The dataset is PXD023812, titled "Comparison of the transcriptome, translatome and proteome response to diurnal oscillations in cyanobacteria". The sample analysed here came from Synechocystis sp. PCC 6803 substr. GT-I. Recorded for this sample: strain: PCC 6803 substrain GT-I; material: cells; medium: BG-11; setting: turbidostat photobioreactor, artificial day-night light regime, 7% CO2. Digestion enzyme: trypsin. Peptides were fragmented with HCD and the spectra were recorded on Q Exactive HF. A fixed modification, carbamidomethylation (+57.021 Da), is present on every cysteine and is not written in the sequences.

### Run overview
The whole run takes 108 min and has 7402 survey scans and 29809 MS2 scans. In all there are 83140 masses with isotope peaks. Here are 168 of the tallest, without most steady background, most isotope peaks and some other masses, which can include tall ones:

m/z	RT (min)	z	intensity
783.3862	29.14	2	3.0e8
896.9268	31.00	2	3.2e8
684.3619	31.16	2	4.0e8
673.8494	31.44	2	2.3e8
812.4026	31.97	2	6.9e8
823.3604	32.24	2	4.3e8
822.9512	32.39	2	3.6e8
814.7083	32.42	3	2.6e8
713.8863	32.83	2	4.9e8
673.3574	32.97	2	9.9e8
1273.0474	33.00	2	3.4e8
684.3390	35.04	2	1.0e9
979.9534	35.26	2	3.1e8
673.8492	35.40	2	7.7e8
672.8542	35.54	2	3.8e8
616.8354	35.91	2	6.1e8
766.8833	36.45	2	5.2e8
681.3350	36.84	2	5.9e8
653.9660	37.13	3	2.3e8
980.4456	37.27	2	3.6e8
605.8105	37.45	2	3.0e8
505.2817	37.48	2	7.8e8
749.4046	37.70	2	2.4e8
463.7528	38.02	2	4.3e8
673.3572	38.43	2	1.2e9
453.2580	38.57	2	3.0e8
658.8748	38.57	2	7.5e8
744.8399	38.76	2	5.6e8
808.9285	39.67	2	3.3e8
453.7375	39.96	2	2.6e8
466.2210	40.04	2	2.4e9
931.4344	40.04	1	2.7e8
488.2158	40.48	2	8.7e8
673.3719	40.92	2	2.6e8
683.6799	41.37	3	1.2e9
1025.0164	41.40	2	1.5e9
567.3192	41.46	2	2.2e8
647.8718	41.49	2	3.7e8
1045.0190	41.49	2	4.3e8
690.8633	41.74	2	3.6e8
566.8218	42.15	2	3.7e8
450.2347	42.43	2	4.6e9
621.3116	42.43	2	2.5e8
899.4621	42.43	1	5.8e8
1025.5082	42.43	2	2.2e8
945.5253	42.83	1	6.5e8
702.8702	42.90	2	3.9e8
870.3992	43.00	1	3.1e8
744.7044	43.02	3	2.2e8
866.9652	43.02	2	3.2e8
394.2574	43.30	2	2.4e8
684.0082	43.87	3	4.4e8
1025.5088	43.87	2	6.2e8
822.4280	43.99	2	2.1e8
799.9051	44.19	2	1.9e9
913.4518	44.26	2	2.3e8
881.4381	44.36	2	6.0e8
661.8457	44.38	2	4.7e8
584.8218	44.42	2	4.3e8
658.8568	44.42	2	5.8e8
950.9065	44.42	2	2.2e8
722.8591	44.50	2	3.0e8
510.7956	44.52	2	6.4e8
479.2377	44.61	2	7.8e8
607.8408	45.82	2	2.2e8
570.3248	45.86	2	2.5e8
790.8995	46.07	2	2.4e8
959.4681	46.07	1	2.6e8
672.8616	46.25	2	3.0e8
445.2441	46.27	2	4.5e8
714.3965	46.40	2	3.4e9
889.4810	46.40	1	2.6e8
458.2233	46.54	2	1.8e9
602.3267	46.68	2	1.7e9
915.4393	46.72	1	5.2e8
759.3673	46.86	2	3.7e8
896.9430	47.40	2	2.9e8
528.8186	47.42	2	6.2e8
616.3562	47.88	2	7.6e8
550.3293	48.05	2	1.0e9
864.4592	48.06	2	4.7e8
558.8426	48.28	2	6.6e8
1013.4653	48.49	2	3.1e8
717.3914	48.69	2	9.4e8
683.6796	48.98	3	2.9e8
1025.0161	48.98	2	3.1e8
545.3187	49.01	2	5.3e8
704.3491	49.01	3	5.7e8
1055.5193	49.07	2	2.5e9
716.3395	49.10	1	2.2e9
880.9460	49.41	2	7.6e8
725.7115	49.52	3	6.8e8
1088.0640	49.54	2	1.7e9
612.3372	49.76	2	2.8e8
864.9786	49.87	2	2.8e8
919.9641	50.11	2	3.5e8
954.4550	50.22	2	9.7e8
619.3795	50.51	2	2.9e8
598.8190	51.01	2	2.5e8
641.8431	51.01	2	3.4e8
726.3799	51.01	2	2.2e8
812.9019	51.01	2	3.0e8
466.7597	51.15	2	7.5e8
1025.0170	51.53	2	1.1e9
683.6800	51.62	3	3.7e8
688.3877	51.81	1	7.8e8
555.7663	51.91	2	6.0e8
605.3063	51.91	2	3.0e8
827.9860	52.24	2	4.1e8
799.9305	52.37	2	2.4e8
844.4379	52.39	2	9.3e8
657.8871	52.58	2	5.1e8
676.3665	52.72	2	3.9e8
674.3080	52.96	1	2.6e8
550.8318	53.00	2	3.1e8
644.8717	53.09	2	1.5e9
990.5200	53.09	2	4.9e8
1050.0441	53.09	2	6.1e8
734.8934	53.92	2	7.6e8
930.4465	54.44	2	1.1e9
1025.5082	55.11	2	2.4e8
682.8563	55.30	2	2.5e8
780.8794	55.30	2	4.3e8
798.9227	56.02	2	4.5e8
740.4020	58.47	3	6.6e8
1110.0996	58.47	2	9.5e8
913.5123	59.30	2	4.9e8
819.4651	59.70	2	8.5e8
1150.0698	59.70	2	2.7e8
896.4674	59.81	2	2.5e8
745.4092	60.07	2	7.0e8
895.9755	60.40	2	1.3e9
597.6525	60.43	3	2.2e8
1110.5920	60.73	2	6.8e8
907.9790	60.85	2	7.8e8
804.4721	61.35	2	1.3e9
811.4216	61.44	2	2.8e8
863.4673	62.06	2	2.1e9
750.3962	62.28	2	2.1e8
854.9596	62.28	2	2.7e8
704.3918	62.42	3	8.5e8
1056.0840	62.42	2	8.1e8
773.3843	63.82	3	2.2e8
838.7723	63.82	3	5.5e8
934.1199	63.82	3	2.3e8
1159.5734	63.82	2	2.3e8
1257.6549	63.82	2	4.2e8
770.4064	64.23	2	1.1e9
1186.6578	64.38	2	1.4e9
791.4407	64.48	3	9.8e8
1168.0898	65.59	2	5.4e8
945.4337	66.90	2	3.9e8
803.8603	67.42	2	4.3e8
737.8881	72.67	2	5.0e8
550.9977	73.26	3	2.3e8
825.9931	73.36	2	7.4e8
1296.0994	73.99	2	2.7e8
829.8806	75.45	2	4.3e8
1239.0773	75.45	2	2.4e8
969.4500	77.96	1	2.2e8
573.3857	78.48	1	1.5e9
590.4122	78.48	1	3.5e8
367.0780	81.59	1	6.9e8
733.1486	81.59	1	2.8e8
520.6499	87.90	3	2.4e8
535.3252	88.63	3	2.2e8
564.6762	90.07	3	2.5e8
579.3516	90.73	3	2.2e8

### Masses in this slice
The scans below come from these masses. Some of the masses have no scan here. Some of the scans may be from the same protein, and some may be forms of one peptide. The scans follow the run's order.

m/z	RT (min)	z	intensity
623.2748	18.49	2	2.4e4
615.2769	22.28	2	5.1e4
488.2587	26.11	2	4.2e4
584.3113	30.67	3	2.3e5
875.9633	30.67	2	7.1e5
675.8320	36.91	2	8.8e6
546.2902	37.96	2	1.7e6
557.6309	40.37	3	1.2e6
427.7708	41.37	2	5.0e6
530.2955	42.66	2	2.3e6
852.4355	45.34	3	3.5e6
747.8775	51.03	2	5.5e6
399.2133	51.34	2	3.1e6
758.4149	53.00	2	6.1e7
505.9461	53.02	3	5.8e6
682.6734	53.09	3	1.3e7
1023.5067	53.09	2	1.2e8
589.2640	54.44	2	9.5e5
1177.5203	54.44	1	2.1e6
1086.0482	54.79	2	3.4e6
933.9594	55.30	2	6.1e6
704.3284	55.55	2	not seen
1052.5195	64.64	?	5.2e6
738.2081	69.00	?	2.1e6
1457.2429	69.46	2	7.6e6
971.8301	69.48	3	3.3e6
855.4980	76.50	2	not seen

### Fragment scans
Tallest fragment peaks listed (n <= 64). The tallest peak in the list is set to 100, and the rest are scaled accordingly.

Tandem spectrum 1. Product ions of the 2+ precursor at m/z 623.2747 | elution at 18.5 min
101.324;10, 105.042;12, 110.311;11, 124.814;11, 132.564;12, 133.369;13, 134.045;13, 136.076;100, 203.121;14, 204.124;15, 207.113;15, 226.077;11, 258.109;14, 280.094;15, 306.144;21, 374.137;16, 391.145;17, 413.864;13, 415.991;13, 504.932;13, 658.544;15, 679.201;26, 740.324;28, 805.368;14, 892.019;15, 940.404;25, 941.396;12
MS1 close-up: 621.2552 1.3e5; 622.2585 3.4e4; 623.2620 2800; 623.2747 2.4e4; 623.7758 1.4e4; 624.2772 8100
First choice: AAYAESTETM(+15.99)R
Match confidence: tentative
Runners-up: -
Fragment ions: {"imm(Y)": 136.076, "b3": 306.144, "y6": 740.324, "y7-64": 805.368, "y8": 940.404}

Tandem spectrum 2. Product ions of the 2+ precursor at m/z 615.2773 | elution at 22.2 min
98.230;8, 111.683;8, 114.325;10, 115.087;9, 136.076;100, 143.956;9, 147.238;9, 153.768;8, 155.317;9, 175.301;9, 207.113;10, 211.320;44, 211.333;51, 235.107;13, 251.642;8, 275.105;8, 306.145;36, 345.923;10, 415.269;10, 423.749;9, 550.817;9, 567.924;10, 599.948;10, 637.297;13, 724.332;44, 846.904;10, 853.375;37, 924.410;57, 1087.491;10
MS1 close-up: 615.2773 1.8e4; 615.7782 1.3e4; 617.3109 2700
First choice: AAYAESTETMR
Match confidence: confident
Runners-up: -
Fragment ions: {"a2": 115.087, "imm(Y)": 136.076, "int AY-28": 207.113, "int AY": 235.107, "b3": 306.145, "y5": 637.297, "y6": 724.332, "y7": 853.375, "b9": 924.410, "y9": 1087.491}

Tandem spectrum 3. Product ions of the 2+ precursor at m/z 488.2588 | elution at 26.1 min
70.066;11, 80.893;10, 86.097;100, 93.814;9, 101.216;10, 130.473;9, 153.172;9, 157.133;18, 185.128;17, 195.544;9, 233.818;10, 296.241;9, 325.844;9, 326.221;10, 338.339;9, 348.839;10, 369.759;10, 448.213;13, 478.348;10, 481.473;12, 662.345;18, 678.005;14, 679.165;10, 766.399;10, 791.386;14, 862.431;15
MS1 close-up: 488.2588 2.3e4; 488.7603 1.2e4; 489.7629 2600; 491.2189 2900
First choice: LTAEEERK
Match confidence: doubtful
Runners-up: LATEEERK (doubtful)
Fragment ions, taking the likeliest candidate: {"imm(L/I)": 86.097, "y7": 862.431}

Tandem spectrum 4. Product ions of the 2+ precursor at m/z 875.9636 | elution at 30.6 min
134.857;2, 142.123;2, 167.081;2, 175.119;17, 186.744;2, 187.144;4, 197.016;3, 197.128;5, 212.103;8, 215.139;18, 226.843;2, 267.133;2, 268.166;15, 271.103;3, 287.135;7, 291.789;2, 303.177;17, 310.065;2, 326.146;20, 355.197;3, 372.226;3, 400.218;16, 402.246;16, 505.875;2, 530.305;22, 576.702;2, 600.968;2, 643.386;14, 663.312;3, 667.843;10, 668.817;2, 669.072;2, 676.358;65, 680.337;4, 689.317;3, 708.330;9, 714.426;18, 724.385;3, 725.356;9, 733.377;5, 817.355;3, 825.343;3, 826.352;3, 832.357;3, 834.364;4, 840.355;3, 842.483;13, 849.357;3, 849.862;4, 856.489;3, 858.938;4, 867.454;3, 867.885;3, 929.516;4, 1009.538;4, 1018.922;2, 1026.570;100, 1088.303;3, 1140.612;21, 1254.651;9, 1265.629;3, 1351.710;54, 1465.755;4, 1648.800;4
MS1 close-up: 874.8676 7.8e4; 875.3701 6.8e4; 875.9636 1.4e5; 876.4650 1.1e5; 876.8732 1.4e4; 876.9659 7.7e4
First choice: ITANPNNPSQAIQVQR
Match confidence: confident
Runners-up: -
Fragment ions: {"y1": 175.119, "a2": 187.144, "b2-18": 197.128, "int NP": 212.103, "b2": 215.139, "b3-18": 268.166, "int TAN": 287.135, "y2": 303.177, "int NPN": 326.146, "a4": 372.226, "b4": 400.218, "y3": 402.246, "y4": 530.305, "y5": 643.386, "y12-17^2+": 667.843, "y12^2+": 676.358, "b7-17": 708.330, "y6": 714.426, "b7": 725.356, "y13^2+": 733.377, "y7": 842.483, "parent-17^2+": 867.454, "y8": 929.516, "y9-17": 1009.538, "y9": 1026.570, "y10": 1140.612, "y11": 1254.651, "y12": 1351.710, "y13": 1465.755}

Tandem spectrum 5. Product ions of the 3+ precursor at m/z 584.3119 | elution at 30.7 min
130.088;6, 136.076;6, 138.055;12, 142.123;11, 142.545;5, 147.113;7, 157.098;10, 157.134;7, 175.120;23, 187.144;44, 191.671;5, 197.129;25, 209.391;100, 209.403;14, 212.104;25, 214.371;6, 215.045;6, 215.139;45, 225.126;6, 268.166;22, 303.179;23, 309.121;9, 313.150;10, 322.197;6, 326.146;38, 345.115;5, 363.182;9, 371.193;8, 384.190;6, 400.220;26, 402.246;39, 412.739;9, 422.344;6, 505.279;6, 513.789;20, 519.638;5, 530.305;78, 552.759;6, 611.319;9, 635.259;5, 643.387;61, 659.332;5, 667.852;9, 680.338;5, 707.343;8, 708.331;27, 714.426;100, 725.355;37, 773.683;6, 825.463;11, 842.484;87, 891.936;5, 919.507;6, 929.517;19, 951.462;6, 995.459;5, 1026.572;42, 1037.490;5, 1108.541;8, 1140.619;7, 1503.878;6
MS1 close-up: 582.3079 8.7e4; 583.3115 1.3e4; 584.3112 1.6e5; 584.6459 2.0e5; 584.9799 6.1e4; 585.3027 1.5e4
The same neutral mass as scan 4, in a different charge state and at about the same time. The peaks in common include scan 4's y3, y4, y5, y6, y7, y8, y9 and y10.
First choice: ITANPNNPSQAIQVQR
Match confidence: confident
Runners-up: -
Fragment ions: {"y1": 175.120, "a2": 187.144, "b2-18": 197.129, "int NP": 212.104, "b2": 215.139, "b3-18": 268.166, "y2": 303.179, "int PSQ": 313.150, "y5^2+": 322.197, "int NPN": 326.146, "int TANP": 384.190, "b4": 400.220, "y3": 402.246, "y9-17^2+": 505.279, "y9^2+": 513.789, "y4": 530.305, "b6": 611.319, "y5": 643.387, "y12-17^2+": 667.852, "b7-18": 707.343, "b7-17": 708.331, "y6": 714.426, "b7": 725.355, "y7-17": 825.463, "y7": 842.484, "y8": 929.517, "y9": 1026.572, "b11": 1108.541, "y10": 1140.619}

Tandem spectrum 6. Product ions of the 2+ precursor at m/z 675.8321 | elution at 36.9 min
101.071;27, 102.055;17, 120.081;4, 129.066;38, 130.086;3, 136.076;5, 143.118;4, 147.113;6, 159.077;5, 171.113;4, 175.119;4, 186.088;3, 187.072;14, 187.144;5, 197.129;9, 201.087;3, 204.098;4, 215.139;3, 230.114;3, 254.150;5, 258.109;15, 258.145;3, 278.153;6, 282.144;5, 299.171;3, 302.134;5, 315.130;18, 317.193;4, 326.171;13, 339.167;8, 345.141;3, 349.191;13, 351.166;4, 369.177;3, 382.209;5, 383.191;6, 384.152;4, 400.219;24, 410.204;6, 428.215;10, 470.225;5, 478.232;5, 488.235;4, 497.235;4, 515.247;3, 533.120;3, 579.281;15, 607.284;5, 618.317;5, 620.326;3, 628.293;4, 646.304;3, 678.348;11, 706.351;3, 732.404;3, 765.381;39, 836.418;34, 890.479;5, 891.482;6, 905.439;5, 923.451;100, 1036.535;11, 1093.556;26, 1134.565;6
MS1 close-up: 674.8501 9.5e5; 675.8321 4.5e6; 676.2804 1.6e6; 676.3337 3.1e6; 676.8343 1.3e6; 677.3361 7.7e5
First choice: GAEGLSASVTEAMK
Match confidence: confident
Runners-up: -
Fragment ions: {"a2": 101.071, "imm(E)": 102.055, "b2": 129.066, "y1-17": 130.086, "int GL-28": 143.118, "y1": 147.113, "int SA": 159.077, "int GL": 171.113, "int EG": 187.072, "int AE": 201.087, "a3": 230.114, "b3": 258.109, "int GLS": 258.145, "y2": 278.153, "int TEA": 302.134, "b4": 315.130, "y3": 349.191, "y7^2+": 383.191, "a5": 400.219, "b5-18": 410.204, "b5": 428.215, "y4": 478.232, "b6-18": 497.235, "b6": 515.247, "y5": 579.281, "y6": 678.348, "y7": 765.381, "y8": 836.418, "y9-18": 905.439, "y9": 923.451, "y10": 1036.535, "y11": 1093.556}

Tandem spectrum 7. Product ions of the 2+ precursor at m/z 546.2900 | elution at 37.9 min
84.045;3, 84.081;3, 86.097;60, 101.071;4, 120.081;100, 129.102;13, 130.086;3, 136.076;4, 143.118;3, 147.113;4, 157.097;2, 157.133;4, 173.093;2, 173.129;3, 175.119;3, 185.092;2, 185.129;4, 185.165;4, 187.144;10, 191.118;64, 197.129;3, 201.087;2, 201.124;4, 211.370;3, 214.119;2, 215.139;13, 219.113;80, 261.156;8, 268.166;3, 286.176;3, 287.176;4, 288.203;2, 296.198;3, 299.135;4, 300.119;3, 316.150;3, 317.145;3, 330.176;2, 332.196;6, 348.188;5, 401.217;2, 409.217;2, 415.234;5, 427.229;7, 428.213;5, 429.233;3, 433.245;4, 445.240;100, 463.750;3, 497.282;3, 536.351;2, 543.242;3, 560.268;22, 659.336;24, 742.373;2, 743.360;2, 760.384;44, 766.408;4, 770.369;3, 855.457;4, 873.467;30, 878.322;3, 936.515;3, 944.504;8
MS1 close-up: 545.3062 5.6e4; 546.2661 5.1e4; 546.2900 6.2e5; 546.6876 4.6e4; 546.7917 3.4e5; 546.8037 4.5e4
First choice: FALTVDPSNK
Match confidence: confident
Runners-up: -
Fragment ions: {"imm(K-17)": 84.081, "imm(L/I)": 86.097, "imm(F)": 120.081, "y1-18": 129.102, "y1-17": 130.086, "y1": 147.113, "int PS-28": 157.097, "int AL-28": 157.133, "int TV-28": 173.129, "int PS": 185.092, "int AL": 185.129, "int LT-28": 187.144, "a2": 191.118, "int LT-18": 197.129, "int TV": 201.124, "int LT": 215.139, "b2": 219.113, "y2": 261.156, "int ALT-18": 268.166, "int ALT": 286.176, "int PSN": 299.135, "int DPS": 300.119, "int TVD": 316.150, "y6^2+": 330.176, "b3": 332.196, "y3": 348.188, "b4-18": 415.234, "y4-18": 427.229, "y4-17": 428.213, "int LTVD": 429.233, "b4": 433.245, "y4": 445.240, "y9-18^2+": 463.750, "y5-17": 543.242, "y5": 560.268, "y6": 659.336, "y7-18": 742.373, "y7-17": 743.360, "y7": 760.384, "y8-18": 855.457, "y8": 873.467, "y9": 944.504}

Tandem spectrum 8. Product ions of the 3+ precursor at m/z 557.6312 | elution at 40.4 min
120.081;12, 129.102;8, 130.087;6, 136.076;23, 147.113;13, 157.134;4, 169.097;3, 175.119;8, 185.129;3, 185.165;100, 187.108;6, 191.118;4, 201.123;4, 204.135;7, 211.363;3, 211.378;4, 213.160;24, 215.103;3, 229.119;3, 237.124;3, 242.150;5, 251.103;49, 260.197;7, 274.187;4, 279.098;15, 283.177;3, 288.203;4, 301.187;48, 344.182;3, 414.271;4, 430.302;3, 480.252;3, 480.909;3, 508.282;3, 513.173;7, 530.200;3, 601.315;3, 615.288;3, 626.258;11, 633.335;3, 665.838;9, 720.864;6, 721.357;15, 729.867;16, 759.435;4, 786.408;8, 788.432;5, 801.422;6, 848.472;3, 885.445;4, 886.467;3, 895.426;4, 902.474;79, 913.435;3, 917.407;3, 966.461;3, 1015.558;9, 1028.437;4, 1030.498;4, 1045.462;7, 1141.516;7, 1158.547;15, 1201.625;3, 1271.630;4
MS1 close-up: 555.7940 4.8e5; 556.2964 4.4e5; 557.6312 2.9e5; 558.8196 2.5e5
First choice: VLQEELERMEIPGK
Match confidence: confident
Runners-up: -
Fragment ions: {"y1-18": 129.102, "y1-17": 130.087, "y1": 147.113, "a2": 185.165, "y2-17": 187.108, "y2": 204.135, "b2": 213.160, "int LQ": 242.150, "y3-18": 283.177, "y3": 301.187, "y4": 414.271, "y8^2+": 480.252, "y10^2+": 601.315, "y11^2+": 665.838, "y12-18^2+": 720.864, "y12-17^2+": 721.357, "y12^2+": 729.867, "y13^2+": 786.408, "y10": 1201.625}

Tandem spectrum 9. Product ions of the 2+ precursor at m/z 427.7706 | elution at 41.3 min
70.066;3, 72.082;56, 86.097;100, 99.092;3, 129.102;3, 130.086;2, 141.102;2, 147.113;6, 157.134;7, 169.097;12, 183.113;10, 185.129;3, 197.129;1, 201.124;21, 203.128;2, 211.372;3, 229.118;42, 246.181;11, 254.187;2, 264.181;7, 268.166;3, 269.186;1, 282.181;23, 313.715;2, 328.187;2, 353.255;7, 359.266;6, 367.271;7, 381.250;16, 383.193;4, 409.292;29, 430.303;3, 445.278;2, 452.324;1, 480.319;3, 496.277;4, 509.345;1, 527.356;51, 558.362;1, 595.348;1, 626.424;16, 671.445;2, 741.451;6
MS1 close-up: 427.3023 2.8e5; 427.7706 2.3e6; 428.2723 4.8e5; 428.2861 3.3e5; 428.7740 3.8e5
First choice: LDVPAIVK
Match confidence: confident
Runners-up: -
Fragment ions: {"imm(P)": 70.066, "imm(V)": 72.082, "imm(L/I)": 86.097, "y1-18": 129.102, "y1-17": 130.086, "int PA-28": 141.102, "y1": 147.113, "int AI-28": 157.134, "int PA": 169.097, "int AI": 185.129, "int VP": 197.129, "a2": 201.124, "b2": 229.118, "y2": 246.181, "y5^2+": 264.181, "int VPA": 268.166, "int PAI": 282.181, "y6^2+": 313.715, "b3": 328.187, "y3": 359.266, "int VPAI": 381.250, "int DVPA": 383.193, "y4": 430.303, "b5": 496.277, "y5": 527.356, "y6": 626.424, "y7": 741.451}

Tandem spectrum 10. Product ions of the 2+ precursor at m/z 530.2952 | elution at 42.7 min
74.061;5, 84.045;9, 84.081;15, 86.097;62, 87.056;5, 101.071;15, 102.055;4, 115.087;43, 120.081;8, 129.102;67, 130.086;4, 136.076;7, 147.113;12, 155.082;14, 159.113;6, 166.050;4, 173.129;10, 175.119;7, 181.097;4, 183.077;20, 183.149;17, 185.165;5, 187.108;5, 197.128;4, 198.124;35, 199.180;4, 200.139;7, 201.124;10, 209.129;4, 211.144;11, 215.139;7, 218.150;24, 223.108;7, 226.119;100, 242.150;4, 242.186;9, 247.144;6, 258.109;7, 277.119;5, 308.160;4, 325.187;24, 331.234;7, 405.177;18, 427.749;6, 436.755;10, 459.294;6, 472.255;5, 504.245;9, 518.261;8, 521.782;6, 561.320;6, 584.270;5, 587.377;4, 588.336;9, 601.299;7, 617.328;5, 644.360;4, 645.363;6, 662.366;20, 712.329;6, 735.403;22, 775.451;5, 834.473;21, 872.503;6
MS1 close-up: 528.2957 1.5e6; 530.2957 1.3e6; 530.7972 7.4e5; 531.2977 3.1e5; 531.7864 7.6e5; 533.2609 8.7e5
First choice: (+26.02)-AQVFEQLKA
Match confidence: fairly confident
Runners-up: -
Fragment ions: {"imm(E-18)": 84.045, "imm(K-17)": 84.081, "imm(L/I)": 86.097, "imm(Q)": 101.071, "imm(E)": 102.055, "imm(F)": 120.081, "a2": 198.124, "y2-18": 200.139, "y2-17": 201.124, "y2": 218.150, "b2": 226.119, "int QL": 242.150, "int LK": 242.186, "int VF": 247.144, "int EQ": 258.109, "int FE": 277.119, "b3-17": 308.160, "b3": 325.187, "y3": 331.234, "int FEQ": 405.177, "y4": 459.294, "b4": 472.255, "int QVFE": 504.245, "int FEQL": 518.261, "parent-17^2+": 521.782, "b5-17": 584.270, "y5": 588.336, "b5": 601.299, "b6-17": 712.329, "y6": 735.403, "y7": 834.473}

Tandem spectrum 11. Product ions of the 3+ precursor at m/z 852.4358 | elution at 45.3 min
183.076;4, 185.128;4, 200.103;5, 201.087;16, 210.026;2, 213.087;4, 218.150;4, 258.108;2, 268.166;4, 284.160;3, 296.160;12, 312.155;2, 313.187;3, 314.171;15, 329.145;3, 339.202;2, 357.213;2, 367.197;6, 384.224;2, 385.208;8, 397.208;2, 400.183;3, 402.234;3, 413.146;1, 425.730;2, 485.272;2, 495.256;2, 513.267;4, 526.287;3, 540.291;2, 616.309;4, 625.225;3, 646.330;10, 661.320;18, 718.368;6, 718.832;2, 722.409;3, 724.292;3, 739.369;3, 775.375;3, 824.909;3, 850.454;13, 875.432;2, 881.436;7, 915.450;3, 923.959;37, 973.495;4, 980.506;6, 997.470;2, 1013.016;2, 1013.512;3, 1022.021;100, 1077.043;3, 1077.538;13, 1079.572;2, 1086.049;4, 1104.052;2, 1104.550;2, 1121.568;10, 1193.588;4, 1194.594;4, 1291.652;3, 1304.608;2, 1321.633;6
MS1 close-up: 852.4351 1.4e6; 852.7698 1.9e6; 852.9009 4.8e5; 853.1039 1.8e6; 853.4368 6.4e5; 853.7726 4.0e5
First choice: EALAQPVPTVIDCPVDYRENIR
Match confidence: confident
Runners-up: -
Fragment ions: {"b2-18": 183.076, "int AL": 185.128, "int AQ": 200.103, "b2": 201.087, "b3-18": 296.160, "int PVD": 312.155, "int LAQ": 313.187, "b3": 314.171, "a4": 357.213, "b4-18": 367.197, "int ALAQ": 384.224, "b4": 385.208, "y6^2+": 425.730, "a5": 485.272, "b5-18": 495.256, "b5": 513.267, "int PTVID": 526.287, "y10^2+": 661.320, "y11^2+": 718.832, "y12^2+": 775.375, "y13^2+": 824.909, "y6": 850.454, "y14^2+": 875.432, "y15-17^2+": 915.450, "y15^2+": 923.959, "y16^2+": 973.495, "b18^2+": 1013.016, "y17-17^2+": 1013.512, "y17^2+": 1022.021, "y18-18^2+": 1077.043, "b19^2+": 1077.538, "y18^2+": 1086.049, "y19^2+": 1121.568, "y10-17": 1304.608, "y10": 1321.633}

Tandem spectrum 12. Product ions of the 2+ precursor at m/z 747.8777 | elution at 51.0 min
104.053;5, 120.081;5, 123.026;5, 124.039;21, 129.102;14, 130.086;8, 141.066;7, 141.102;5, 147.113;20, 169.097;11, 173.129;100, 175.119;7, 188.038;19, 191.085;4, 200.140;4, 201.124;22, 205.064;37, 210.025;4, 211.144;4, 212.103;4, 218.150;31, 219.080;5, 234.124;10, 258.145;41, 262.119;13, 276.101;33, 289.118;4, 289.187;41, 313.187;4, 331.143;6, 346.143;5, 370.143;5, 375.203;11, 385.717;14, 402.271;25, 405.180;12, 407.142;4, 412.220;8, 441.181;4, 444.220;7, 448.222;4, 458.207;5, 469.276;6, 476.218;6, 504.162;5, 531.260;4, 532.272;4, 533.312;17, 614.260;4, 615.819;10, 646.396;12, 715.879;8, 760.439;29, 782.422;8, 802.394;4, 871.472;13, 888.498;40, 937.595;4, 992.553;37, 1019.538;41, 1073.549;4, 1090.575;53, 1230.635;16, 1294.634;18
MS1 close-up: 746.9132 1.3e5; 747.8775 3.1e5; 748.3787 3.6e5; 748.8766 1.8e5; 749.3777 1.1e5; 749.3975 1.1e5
First choice: SIGM(+15.99)AMQNLMLAAK
Match confidence: confident
Runners-up: -
Fragment ions: {"imm(M)": 104.053, "y1-18": 129.102, "y1-17": 130.086, "y1": 147.113, "a2": 173.129, "int M(+15.99)A-28": 191.085, "y2-18": 200.140, "b2": 201.124, "int GM(+15.99)": 205.064, "y2": 218.150, "int M(+15.99)A": 219.080, "b3": 258.145, "int GM(+15.99)A": 276.101, "y3": 289.187, "int AMQ": 331.143, "y4": 402.271, "b4": 405.180, "int GM(+15.99)AM": 407.142, "b5-64": 412.220, "a5": 448.222, "b5-18": 458.207, "b5": 476.218, "y5": 533.312, "y6": 646.396, "parent-64^2+": 715.879, "y7": 760.439, "y8-17": 871.472, "y8": 888.498, "y9": 1019.538, "y10-17": 1073.549, "y10": 1090.575, "y12-64": 1230.635, "y12": 1294.634}

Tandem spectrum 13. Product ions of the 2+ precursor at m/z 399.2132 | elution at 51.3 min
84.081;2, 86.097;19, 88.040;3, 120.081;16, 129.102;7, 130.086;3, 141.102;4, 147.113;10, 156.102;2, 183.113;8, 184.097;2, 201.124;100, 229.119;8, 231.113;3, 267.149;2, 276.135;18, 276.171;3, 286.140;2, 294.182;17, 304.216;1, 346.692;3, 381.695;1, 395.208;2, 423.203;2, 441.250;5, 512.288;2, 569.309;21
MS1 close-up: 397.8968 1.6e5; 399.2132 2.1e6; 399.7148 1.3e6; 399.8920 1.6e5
First choice: DLGAFFK
Match confidence: confident
Runners-up: -
Fragment ions: {"imm(K-17)": 84.081, "imm(L/I)": 86.097, "a1": 88.040, "imm(F)": 120.081, "y1-18": 129.102, "y1-17": 130.086, "y1": 147.113, "a2": 201.124, "b2": 229.119, "int GAF": 276.135, "y2-18": 276.171, "b3": 286.140, "y2": 294.182, "int GAFF": 423.203, "y3": 441.250, "y4": 512.288, "y5": 569.309}

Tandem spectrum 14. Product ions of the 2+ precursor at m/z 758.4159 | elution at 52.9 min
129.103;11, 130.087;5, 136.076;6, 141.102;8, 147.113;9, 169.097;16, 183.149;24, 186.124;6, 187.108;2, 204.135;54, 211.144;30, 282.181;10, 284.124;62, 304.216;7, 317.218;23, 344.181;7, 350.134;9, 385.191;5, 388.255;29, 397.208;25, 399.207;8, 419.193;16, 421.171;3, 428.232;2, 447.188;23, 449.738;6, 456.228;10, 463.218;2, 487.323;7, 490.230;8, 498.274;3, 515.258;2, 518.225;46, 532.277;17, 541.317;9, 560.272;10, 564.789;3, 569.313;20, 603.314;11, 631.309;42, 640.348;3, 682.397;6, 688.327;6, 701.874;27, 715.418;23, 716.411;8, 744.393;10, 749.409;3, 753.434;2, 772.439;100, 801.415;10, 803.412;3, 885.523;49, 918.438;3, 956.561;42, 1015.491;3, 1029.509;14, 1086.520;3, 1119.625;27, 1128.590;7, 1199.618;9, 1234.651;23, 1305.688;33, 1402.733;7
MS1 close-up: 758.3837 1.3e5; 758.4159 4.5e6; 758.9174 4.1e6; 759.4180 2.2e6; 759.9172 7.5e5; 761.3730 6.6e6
First choice: LPADYAIGPMVAIGK
Match confidence: confident
Runners-up: -
Fragment ions: {"y1-18": 129.103, "y1-17": 130.087, "imm(Y)": 136.076, "int PA-28": 141.102, "y1": 147.113, "int PA": 169.097, "a2": 183.149, "y2-18": 186.124, "y2-17": 187.108, "y2": 204.135, "b2": 211.144, "b3": 282.181, "int PAD": 284.124, "y3": 317.218, "int ADY": 350.134, "int GPMV": 385.191, "y4": 388.255, "b4": 397.208, "int IGPM": 399.207, "int ADYA": 421.171, "int PADY": 447.188, "int DYAI": 463.218, "y5": 487.323, "int PADYA": 518.225, "a5": 532.277, "b5": 560.272, "int PMVAIG": 569.313, "a6": 603.314, "b6": 631.309, "y14^2+": 701.874, "y7": 715.418, "b7": 744.393, "parent-18^2+": 749.409, "y8": 772.439, "b8": 801.415, "y9": 885.523, "y10": 956.561, "b10": 1029.509, "y11": 1119.625, "b12": 1199.618, "y12": 1234.651, "y13": 1305.688, "y14": 1402.733}

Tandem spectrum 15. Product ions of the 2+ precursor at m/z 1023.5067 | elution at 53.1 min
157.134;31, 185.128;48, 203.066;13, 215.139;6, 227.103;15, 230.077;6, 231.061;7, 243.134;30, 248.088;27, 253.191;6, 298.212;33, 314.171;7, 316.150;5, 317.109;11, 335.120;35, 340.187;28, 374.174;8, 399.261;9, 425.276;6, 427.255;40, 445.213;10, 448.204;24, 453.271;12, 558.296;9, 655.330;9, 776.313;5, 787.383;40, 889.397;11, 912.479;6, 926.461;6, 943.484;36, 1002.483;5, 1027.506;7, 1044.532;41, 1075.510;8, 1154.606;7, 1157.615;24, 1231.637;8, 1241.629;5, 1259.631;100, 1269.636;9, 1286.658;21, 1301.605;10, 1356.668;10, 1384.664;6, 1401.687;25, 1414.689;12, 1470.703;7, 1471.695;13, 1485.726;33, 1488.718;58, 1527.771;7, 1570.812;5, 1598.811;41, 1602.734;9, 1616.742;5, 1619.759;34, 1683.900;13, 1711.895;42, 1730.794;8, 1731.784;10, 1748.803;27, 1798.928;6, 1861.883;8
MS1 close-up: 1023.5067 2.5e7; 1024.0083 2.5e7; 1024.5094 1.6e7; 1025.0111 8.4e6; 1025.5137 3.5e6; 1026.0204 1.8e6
First choice: AIIEMSDELTRPEIISDN
Match confidence: confident
Runners-up: -
Fragment ions: {"a2": 157.134, "b2": 185.128, "int SD": 203.066, "int LT": 215.139, "int PE": 227.103, "y2-18": 230.077, "y2-17": 231.061, "int IE": 243.134, "y2": 248.088, "b3": 298.212, "int ISD": 316.150, "y3-18": 317.109, "y3": 335.120, "int PEI": 340.187, "int IEM": 374.174, "a4": 399.261, "b4": 427.255, "y4": 448.204, "int PEII": 453.271, "b5": 558.296, "int PEIISD": 655.330, "y7": 787.383, "b8": 889.397, "y8-17": 926.461, "y8": 943.484, "b9": 1002.483, "y9-17": 1027.506, "y9": 1044.532, "y10": 1157.615, "a11": 1231.637, "b11-18": 1241.629, "b11": 1259.631, "y11-17": 1269.636, "y11": 1286.658, "y12-17": 1384.664, "y12": 1401.687, "y13-18": 1470.703, "y13-17": 1471.695, "b13": 1485.726, "y13": 1488.718, "a14": 1570.812, "b14": 1598.811, "y14-17": 1602.734, "y14": 1619.759, "a15": 1683.900, "b15": 1711.895, "y15-18": 1730.794, "y15-17": 1731.784, "y15": 1748.803, "b16": 1798.928, "y16": 1861.883}

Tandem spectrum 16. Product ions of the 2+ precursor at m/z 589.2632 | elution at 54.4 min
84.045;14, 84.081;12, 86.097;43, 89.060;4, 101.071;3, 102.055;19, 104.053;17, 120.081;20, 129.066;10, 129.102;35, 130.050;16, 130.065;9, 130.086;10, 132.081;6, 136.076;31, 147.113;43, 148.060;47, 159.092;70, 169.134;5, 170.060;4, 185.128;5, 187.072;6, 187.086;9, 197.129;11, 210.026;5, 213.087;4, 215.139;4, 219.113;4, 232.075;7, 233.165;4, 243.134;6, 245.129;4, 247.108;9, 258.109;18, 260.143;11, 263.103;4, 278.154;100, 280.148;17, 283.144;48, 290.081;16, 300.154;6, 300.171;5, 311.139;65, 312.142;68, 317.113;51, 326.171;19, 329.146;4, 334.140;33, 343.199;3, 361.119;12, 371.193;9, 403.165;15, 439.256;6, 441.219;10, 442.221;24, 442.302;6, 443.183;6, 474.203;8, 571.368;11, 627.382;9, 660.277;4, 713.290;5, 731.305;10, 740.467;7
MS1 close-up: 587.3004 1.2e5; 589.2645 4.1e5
First choice: AGELACEIWE
Match confidence: confident
Runners-up: -
Fragment ions: {"imm(E-18)": 84.045, "imm(L/I)": 86.097, "a2": 101.071, "imm(E)": 102.055, "b2": 129.066, "y1-18": 130.050, "y1": 148.060, "imm(W)": 159.092, "b3": 258.109, "int GEL": 300.154, "y2": 334.140, "a4": 343.199, "int ACE": 361.119, "b4": 371.193, "int CEI": 403.165, "int ELAC": 474.203, "b7-18": 713.290, "b7": 731.305}

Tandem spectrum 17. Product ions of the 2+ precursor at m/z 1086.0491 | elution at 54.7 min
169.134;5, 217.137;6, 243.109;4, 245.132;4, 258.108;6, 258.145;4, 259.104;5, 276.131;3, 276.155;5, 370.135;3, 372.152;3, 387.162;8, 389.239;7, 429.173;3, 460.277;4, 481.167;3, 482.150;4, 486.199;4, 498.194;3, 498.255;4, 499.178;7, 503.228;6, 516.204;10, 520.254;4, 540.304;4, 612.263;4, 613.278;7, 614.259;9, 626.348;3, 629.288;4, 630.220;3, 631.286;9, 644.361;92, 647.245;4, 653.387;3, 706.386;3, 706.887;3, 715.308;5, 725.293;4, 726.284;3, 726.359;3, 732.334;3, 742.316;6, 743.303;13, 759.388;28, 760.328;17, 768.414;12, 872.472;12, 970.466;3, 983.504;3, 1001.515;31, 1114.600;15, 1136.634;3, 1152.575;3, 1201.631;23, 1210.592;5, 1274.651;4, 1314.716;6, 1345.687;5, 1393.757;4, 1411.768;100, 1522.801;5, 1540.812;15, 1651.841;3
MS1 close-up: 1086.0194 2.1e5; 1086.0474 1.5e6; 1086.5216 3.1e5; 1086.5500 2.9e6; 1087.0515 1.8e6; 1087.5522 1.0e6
First choice: LMSGNQEPLSIEIDPSALEK
Match confidence: confident
Runners-up: -
Fragment ions: {"a2": 217.137, "int NQ": 243.109, "b2": 245.132, "int QE": 258.108, "y2-18": 258.145, "int SGN": 259.104, "y2": 276.155, "int NQE": 372.152, "int SGNQ": 387.162, "y3": 389.239, "int GNQE": 429.173, "y4": 460.277, "b5-17": 486.199, "int PSALE": 498.255, "b5": 503.228, "int PLSIE": 540.304, "b6-18": 613.278, "b6-17": 614.259, "y6-18": 626.348, "b6": 631.286, "y6": 644.361, "int PLSIEI": 653.387, "y13^2+": 706.386, "y13^2+ iso1": 706.887, "a7": 732.334, "b7-18": 742.316, "b7-17": 743.303, "y7": 759.388, "b7": 760.328, "y8": 872.472, "b9": 970.466, "y9-18": 983.504, "y9": 1001.515, "y10": 1114.600, "b11-18": 1152.575, "y11": 1201.631, "y12": 1314.716, "y13-18": 1393.757, "y13": 1411.768, "y14-18": 1522.801, "y14": 1540.812, "y15-17": 1651.841}

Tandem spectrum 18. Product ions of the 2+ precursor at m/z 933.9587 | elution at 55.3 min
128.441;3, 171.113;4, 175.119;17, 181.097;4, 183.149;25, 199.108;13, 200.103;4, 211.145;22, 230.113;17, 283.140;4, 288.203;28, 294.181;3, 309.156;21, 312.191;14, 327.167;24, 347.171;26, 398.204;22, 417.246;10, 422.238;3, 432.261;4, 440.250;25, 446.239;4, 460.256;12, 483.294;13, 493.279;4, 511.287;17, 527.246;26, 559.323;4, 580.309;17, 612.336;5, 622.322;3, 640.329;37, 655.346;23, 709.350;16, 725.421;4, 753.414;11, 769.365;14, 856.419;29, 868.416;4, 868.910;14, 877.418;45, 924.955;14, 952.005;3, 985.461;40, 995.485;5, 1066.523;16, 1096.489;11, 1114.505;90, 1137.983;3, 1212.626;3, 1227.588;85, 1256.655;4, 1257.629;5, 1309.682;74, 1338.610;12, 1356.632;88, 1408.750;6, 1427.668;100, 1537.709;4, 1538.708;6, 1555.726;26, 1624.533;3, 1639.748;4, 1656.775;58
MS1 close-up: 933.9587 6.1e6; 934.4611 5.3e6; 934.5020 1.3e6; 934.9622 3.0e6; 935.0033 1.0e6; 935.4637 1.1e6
First choice: LPTQAEIEEFEYEIR
Match confidence: confident
Runners-up: -
Fragment ions: {"int PT-28": 171.113, "y1": 175.119, "int PT-18": 181.097, "a2": 183.149, "int PT": 199.108, "int QA": 200.103, "b2": 211.145, "int TQ": 230.113, "y2": 288.203, "b3-18": 294.181, "int PTQ-18": 309.156, "b3": 312.191, "int PTQ": 327.167, "int PTQA": 398.204, "y3": 417.246, "b4-18": 422.238, "b4": 440.250, "a5": 483.294, "b5-18": 493.279, "b5": 511.287, "int PTQAE": 527.246, "y4": 580.309, "a6": 612.336, "b6-18": 622.322, "b6": 640.329, "y5": 709.350, "a7": 725.421, "b7": 753.414, "y12-18^2+": 769.365, "y6": 856.419, "y14-18^2+": 868.416, "y14-17^2+": 868.910, "y14^2+": 877.418, "parent-18^2+": 924.955, "y7": 985.461, "y8-18": 1096.489, "y8": 1114.505, "y9": 1227.588, "y10-18": 1338.610, "y10": 1356.632, "y11": 1427.668, "y12-18": 1537.709, "y12-17": 1538.708, "y12": 1555.726, "y13-17": 1639.748, "y13": 1656.775}

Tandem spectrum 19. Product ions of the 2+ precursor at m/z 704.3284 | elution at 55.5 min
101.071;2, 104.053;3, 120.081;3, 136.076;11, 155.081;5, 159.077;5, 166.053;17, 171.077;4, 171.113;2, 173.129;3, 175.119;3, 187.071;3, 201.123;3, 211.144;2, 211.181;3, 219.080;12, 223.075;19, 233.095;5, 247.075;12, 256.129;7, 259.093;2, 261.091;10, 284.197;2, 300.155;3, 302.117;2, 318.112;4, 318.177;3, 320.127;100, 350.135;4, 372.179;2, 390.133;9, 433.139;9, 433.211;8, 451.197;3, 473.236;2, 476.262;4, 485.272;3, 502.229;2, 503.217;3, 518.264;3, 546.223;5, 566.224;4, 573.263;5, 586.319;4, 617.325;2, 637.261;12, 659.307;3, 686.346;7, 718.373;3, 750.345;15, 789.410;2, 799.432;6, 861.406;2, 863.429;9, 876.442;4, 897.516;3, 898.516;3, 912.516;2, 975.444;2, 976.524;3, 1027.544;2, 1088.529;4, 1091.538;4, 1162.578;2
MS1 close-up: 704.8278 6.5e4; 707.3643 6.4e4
First choice: MEELTSGLNLPGM(+15.99)
Match confidence: confident
Runners-up: -
Fragment ions: {"imm(M)": 104.053, "int PG": 155.081, "y2-64": 159.077, "y1": 166.053, "int GL": 171.113, "int LP": 211.144, "y2": 223.075, "a2": 233.095, "y3-64": 256.129, "int EE": 259.093, "b2": 261.091, "y3-18": 302.117, "y3": 320.127, "int EEL": 372.179, "b3": 390.133, "y4": 433.211, "b4": 503.217, "b8": 861.406, "b9": 975.444, "b10": 1088.529}

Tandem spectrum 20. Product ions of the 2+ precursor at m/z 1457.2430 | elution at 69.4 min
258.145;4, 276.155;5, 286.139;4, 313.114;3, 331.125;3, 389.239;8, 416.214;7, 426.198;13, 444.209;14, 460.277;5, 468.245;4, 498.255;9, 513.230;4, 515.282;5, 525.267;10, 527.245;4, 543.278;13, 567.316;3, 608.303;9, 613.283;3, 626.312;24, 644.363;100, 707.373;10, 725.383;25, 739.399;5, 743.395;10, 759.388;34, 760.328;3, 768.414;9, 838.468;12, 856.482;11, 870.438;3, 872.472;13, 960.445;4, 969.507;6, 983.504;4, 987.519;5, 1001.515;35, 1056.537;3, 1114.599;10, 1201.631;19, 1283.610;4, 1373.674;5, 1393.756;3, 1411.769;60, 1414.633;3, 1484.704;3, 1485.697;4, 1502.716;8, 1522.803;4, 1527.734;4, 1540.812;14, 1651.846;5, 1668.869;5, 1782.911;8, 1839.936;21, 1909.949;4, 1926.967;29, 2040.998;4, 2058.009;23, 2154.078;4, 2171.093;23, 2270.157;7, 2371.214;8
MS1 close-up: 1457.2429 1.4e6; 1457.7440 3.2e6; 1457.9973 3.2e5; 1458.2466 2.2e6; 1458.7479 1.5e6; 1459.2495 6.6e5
Against scan 17, the neutral mass is about 742.39 Da heavier. The peaks in common include scan 17's y6, y7, y8, y9, y10, y11, y13 and y14. Shifted by that mass: scan 17's b2 to 987.519 (b10 here), b6 to 1373.674 (b14 here), b7 to 1502.716 (b15 here).
First choice: SADGLVTVLMSGNQEPLSIEIDPSALEK
Match confidence: confident
Runners-up: -
Fragment ions: {"y2-18": 258.145, "y2": 276.155, "int DGL": 286.139, "b4-18": 313.114, "b4": 331.125, "y3": 389.239, "a5": 416.214, "b5-18": 426.198, "b5": 444.209, "y4": 460.277, "int QEPL": 468.245, "int PSALE": 498.255, "a6": 515.282, "b6-18": 525.267, "b6": 543.278, "b7-18": 626.312, "y6": 644.363, "b8-18": 725.383, "b8": 743.395, "y7": 759.388, "b9-18": 838.468, "b9": 856.482, "y8": 872.472, "b10-18": 969.507, "y9-18": 983.504, "b10": 987.519, "y9": 1001.515, "b11-18": 1056.537, "y10": 1114.599, "y11": 1201.631, "b14": 1373.674, "y13-18": 1393.756, "y13": 1411.769, "b15-18": 1484.704, "b15-17": 1485.697, "b15": 1502.716, "y14-18": 1522.803, "y14": 1540.812, "y15-17": 1651.846, "y15": 1668.869, "y16": 1782.911, "y17": 1839.936, "y18-17": 1909.949, "y18": 1926.967, "y19-17": 2040.998, "y19": 2058.009, "y20-17": 2154.078, "y20": 2171.093, "y22": 2371.214}

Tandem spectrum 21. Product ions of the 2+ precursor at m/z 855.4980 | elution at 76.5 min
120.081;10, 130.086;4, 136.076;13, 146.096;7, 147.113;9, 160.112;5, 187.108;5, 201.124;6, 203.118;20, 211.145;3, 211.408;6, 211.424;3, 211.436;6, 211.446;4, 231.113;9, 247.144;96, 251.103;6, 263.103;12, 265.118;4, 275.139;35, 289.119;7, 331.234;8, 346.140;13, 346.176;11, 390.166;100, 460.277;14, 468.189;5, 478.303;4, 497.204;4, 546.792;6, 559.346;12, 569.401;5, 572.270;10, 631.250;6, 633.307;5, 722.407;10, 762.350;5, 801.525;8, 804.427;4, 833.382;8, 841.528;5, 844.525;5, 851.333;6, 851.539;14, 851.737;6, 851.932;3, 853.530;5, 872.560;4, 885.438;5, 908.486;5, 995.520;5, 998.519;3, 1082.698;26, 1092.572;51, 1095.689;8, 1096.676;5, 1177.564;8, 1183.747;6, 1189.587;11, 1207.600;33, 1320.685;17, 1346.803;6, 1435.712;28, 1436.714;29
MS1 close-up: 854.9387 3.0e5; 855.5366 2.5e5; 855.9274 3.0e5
First choice: YSIYTPLAPLLFLAK
Match confidence: fairly confident
Runners-up: -
Fragment ions: {"imm(F)": 120.081, "y1-17": 130.086, "imm(Y)": 136.076, "y1": 147.113, "y2-17": 201.124, "b2": 251.103, "y3": 331.234, "b3-18": 346.176, "y4": 478.303, "y7": 801.525, "y8": 872.560, "y10": 1082.698, "y11": 1183.747, "y12": 1346.803}

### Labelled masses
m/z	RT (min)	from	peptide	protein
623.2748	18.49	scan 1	AAYAESTETM(+15.99)R (uncertain)	slr1847, if the peptide is right
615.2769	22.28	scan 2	AAYAESTETMR	slr1847
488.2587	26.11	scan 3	LTAEEERK (only a guess)	drgA, if the peptide is right
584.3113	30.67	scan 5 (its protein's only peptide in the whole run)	ITANPNNPSQAIQVQR	Slr2015 protein (P73235) (rests on one peptide)
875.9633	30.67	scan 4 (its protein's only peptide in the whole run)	ITANPNNPSQAIQVQR	Slr2015 protein (P73235) (rests on one peptide)
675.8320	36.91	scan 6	GAEGLSASVTEAMK	slr1847
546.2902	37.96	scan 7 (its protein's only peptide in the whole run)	FALTVDPSNK	gloB (rests on one peptide)
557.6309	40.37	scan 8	VLQEELERMEIPGK	slr1847
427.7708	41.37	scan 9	LDVPAIVK	rpsP
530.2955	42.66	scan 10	(+26.02)-AQVFEQLKA	rpsP
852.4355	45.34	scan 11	EALAQPVPTVIDCPVDYRENIR	ilvB
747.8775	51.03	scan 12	SIGM(+15.99)AMQNLMLAAK	drgA
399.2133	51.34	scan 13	DLGAFFK	Slr1116 protein (P72629)
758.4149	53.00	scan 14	LPADYAIGPMVAIGK	drgA
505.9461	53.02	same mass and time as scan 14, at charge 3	LPADYAIGPMVAIGK	drgA
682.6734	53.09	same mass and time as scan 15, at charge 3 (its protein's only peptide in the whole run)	AIIEMSDELTRPEIISDN	rpoZ (rests on one peptide)
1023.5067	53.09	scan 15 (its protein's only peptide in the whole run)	AIIEMSDELTRPEIISDN	rpoZ (rests on one peptide)
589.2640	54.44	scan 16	AGELACEIWE	ilvB
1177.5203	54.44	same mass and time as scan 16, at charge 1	AGELACEIWE	ilvB
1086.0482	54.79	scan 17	LMSGNQEPLSIEIDPSALEK	slr1847
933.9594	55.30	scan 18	LPTQAEIEEFEYEIR	gltA
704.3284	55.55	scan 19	MEELTSGLNLPGM(+15.99)	slr1847
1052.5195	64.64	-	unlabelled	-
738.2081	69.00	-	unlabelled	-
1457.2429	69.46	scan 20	SADGLVTVLMSGNQEPLSIEIDPSALEK	slr1847
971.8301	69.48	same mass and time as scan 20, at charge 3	SADGLVTVLMSGNQEPLSIEIDPSALEK	slr1847
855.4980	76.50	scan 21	YSIYTPLAPLLFLAK	Sll1109 protein (P74708)

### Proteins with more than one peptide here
- Scans 2, 6, 8, 17, 19 and 20: 6 peptides of Nucleoid-associated protein slr1847 (slr1847, P73057). These scans cover residues 33-99 and 102-114 of its 114 residues. Scan 1 may belong here too.
- Scans 9 and 10: 2 peptides of Small ribosomal subunit protein bS16 (rpsP, P74410). These scans cover residues 48-55 and 74-82 of its 82 residues.
- Scans 11 and 16: 2 peptides of Acetolactate synthase (ilvB, P73918). These scans cover residues 515-536 and 541-550 of its 550 residues.
- Scans 12 and 14: 2 peptides of Protein DrgA (drgA, Q55233). These scans cover residues 127-140 and 163-177 of its 210 residues. Scan 3 may belong here too.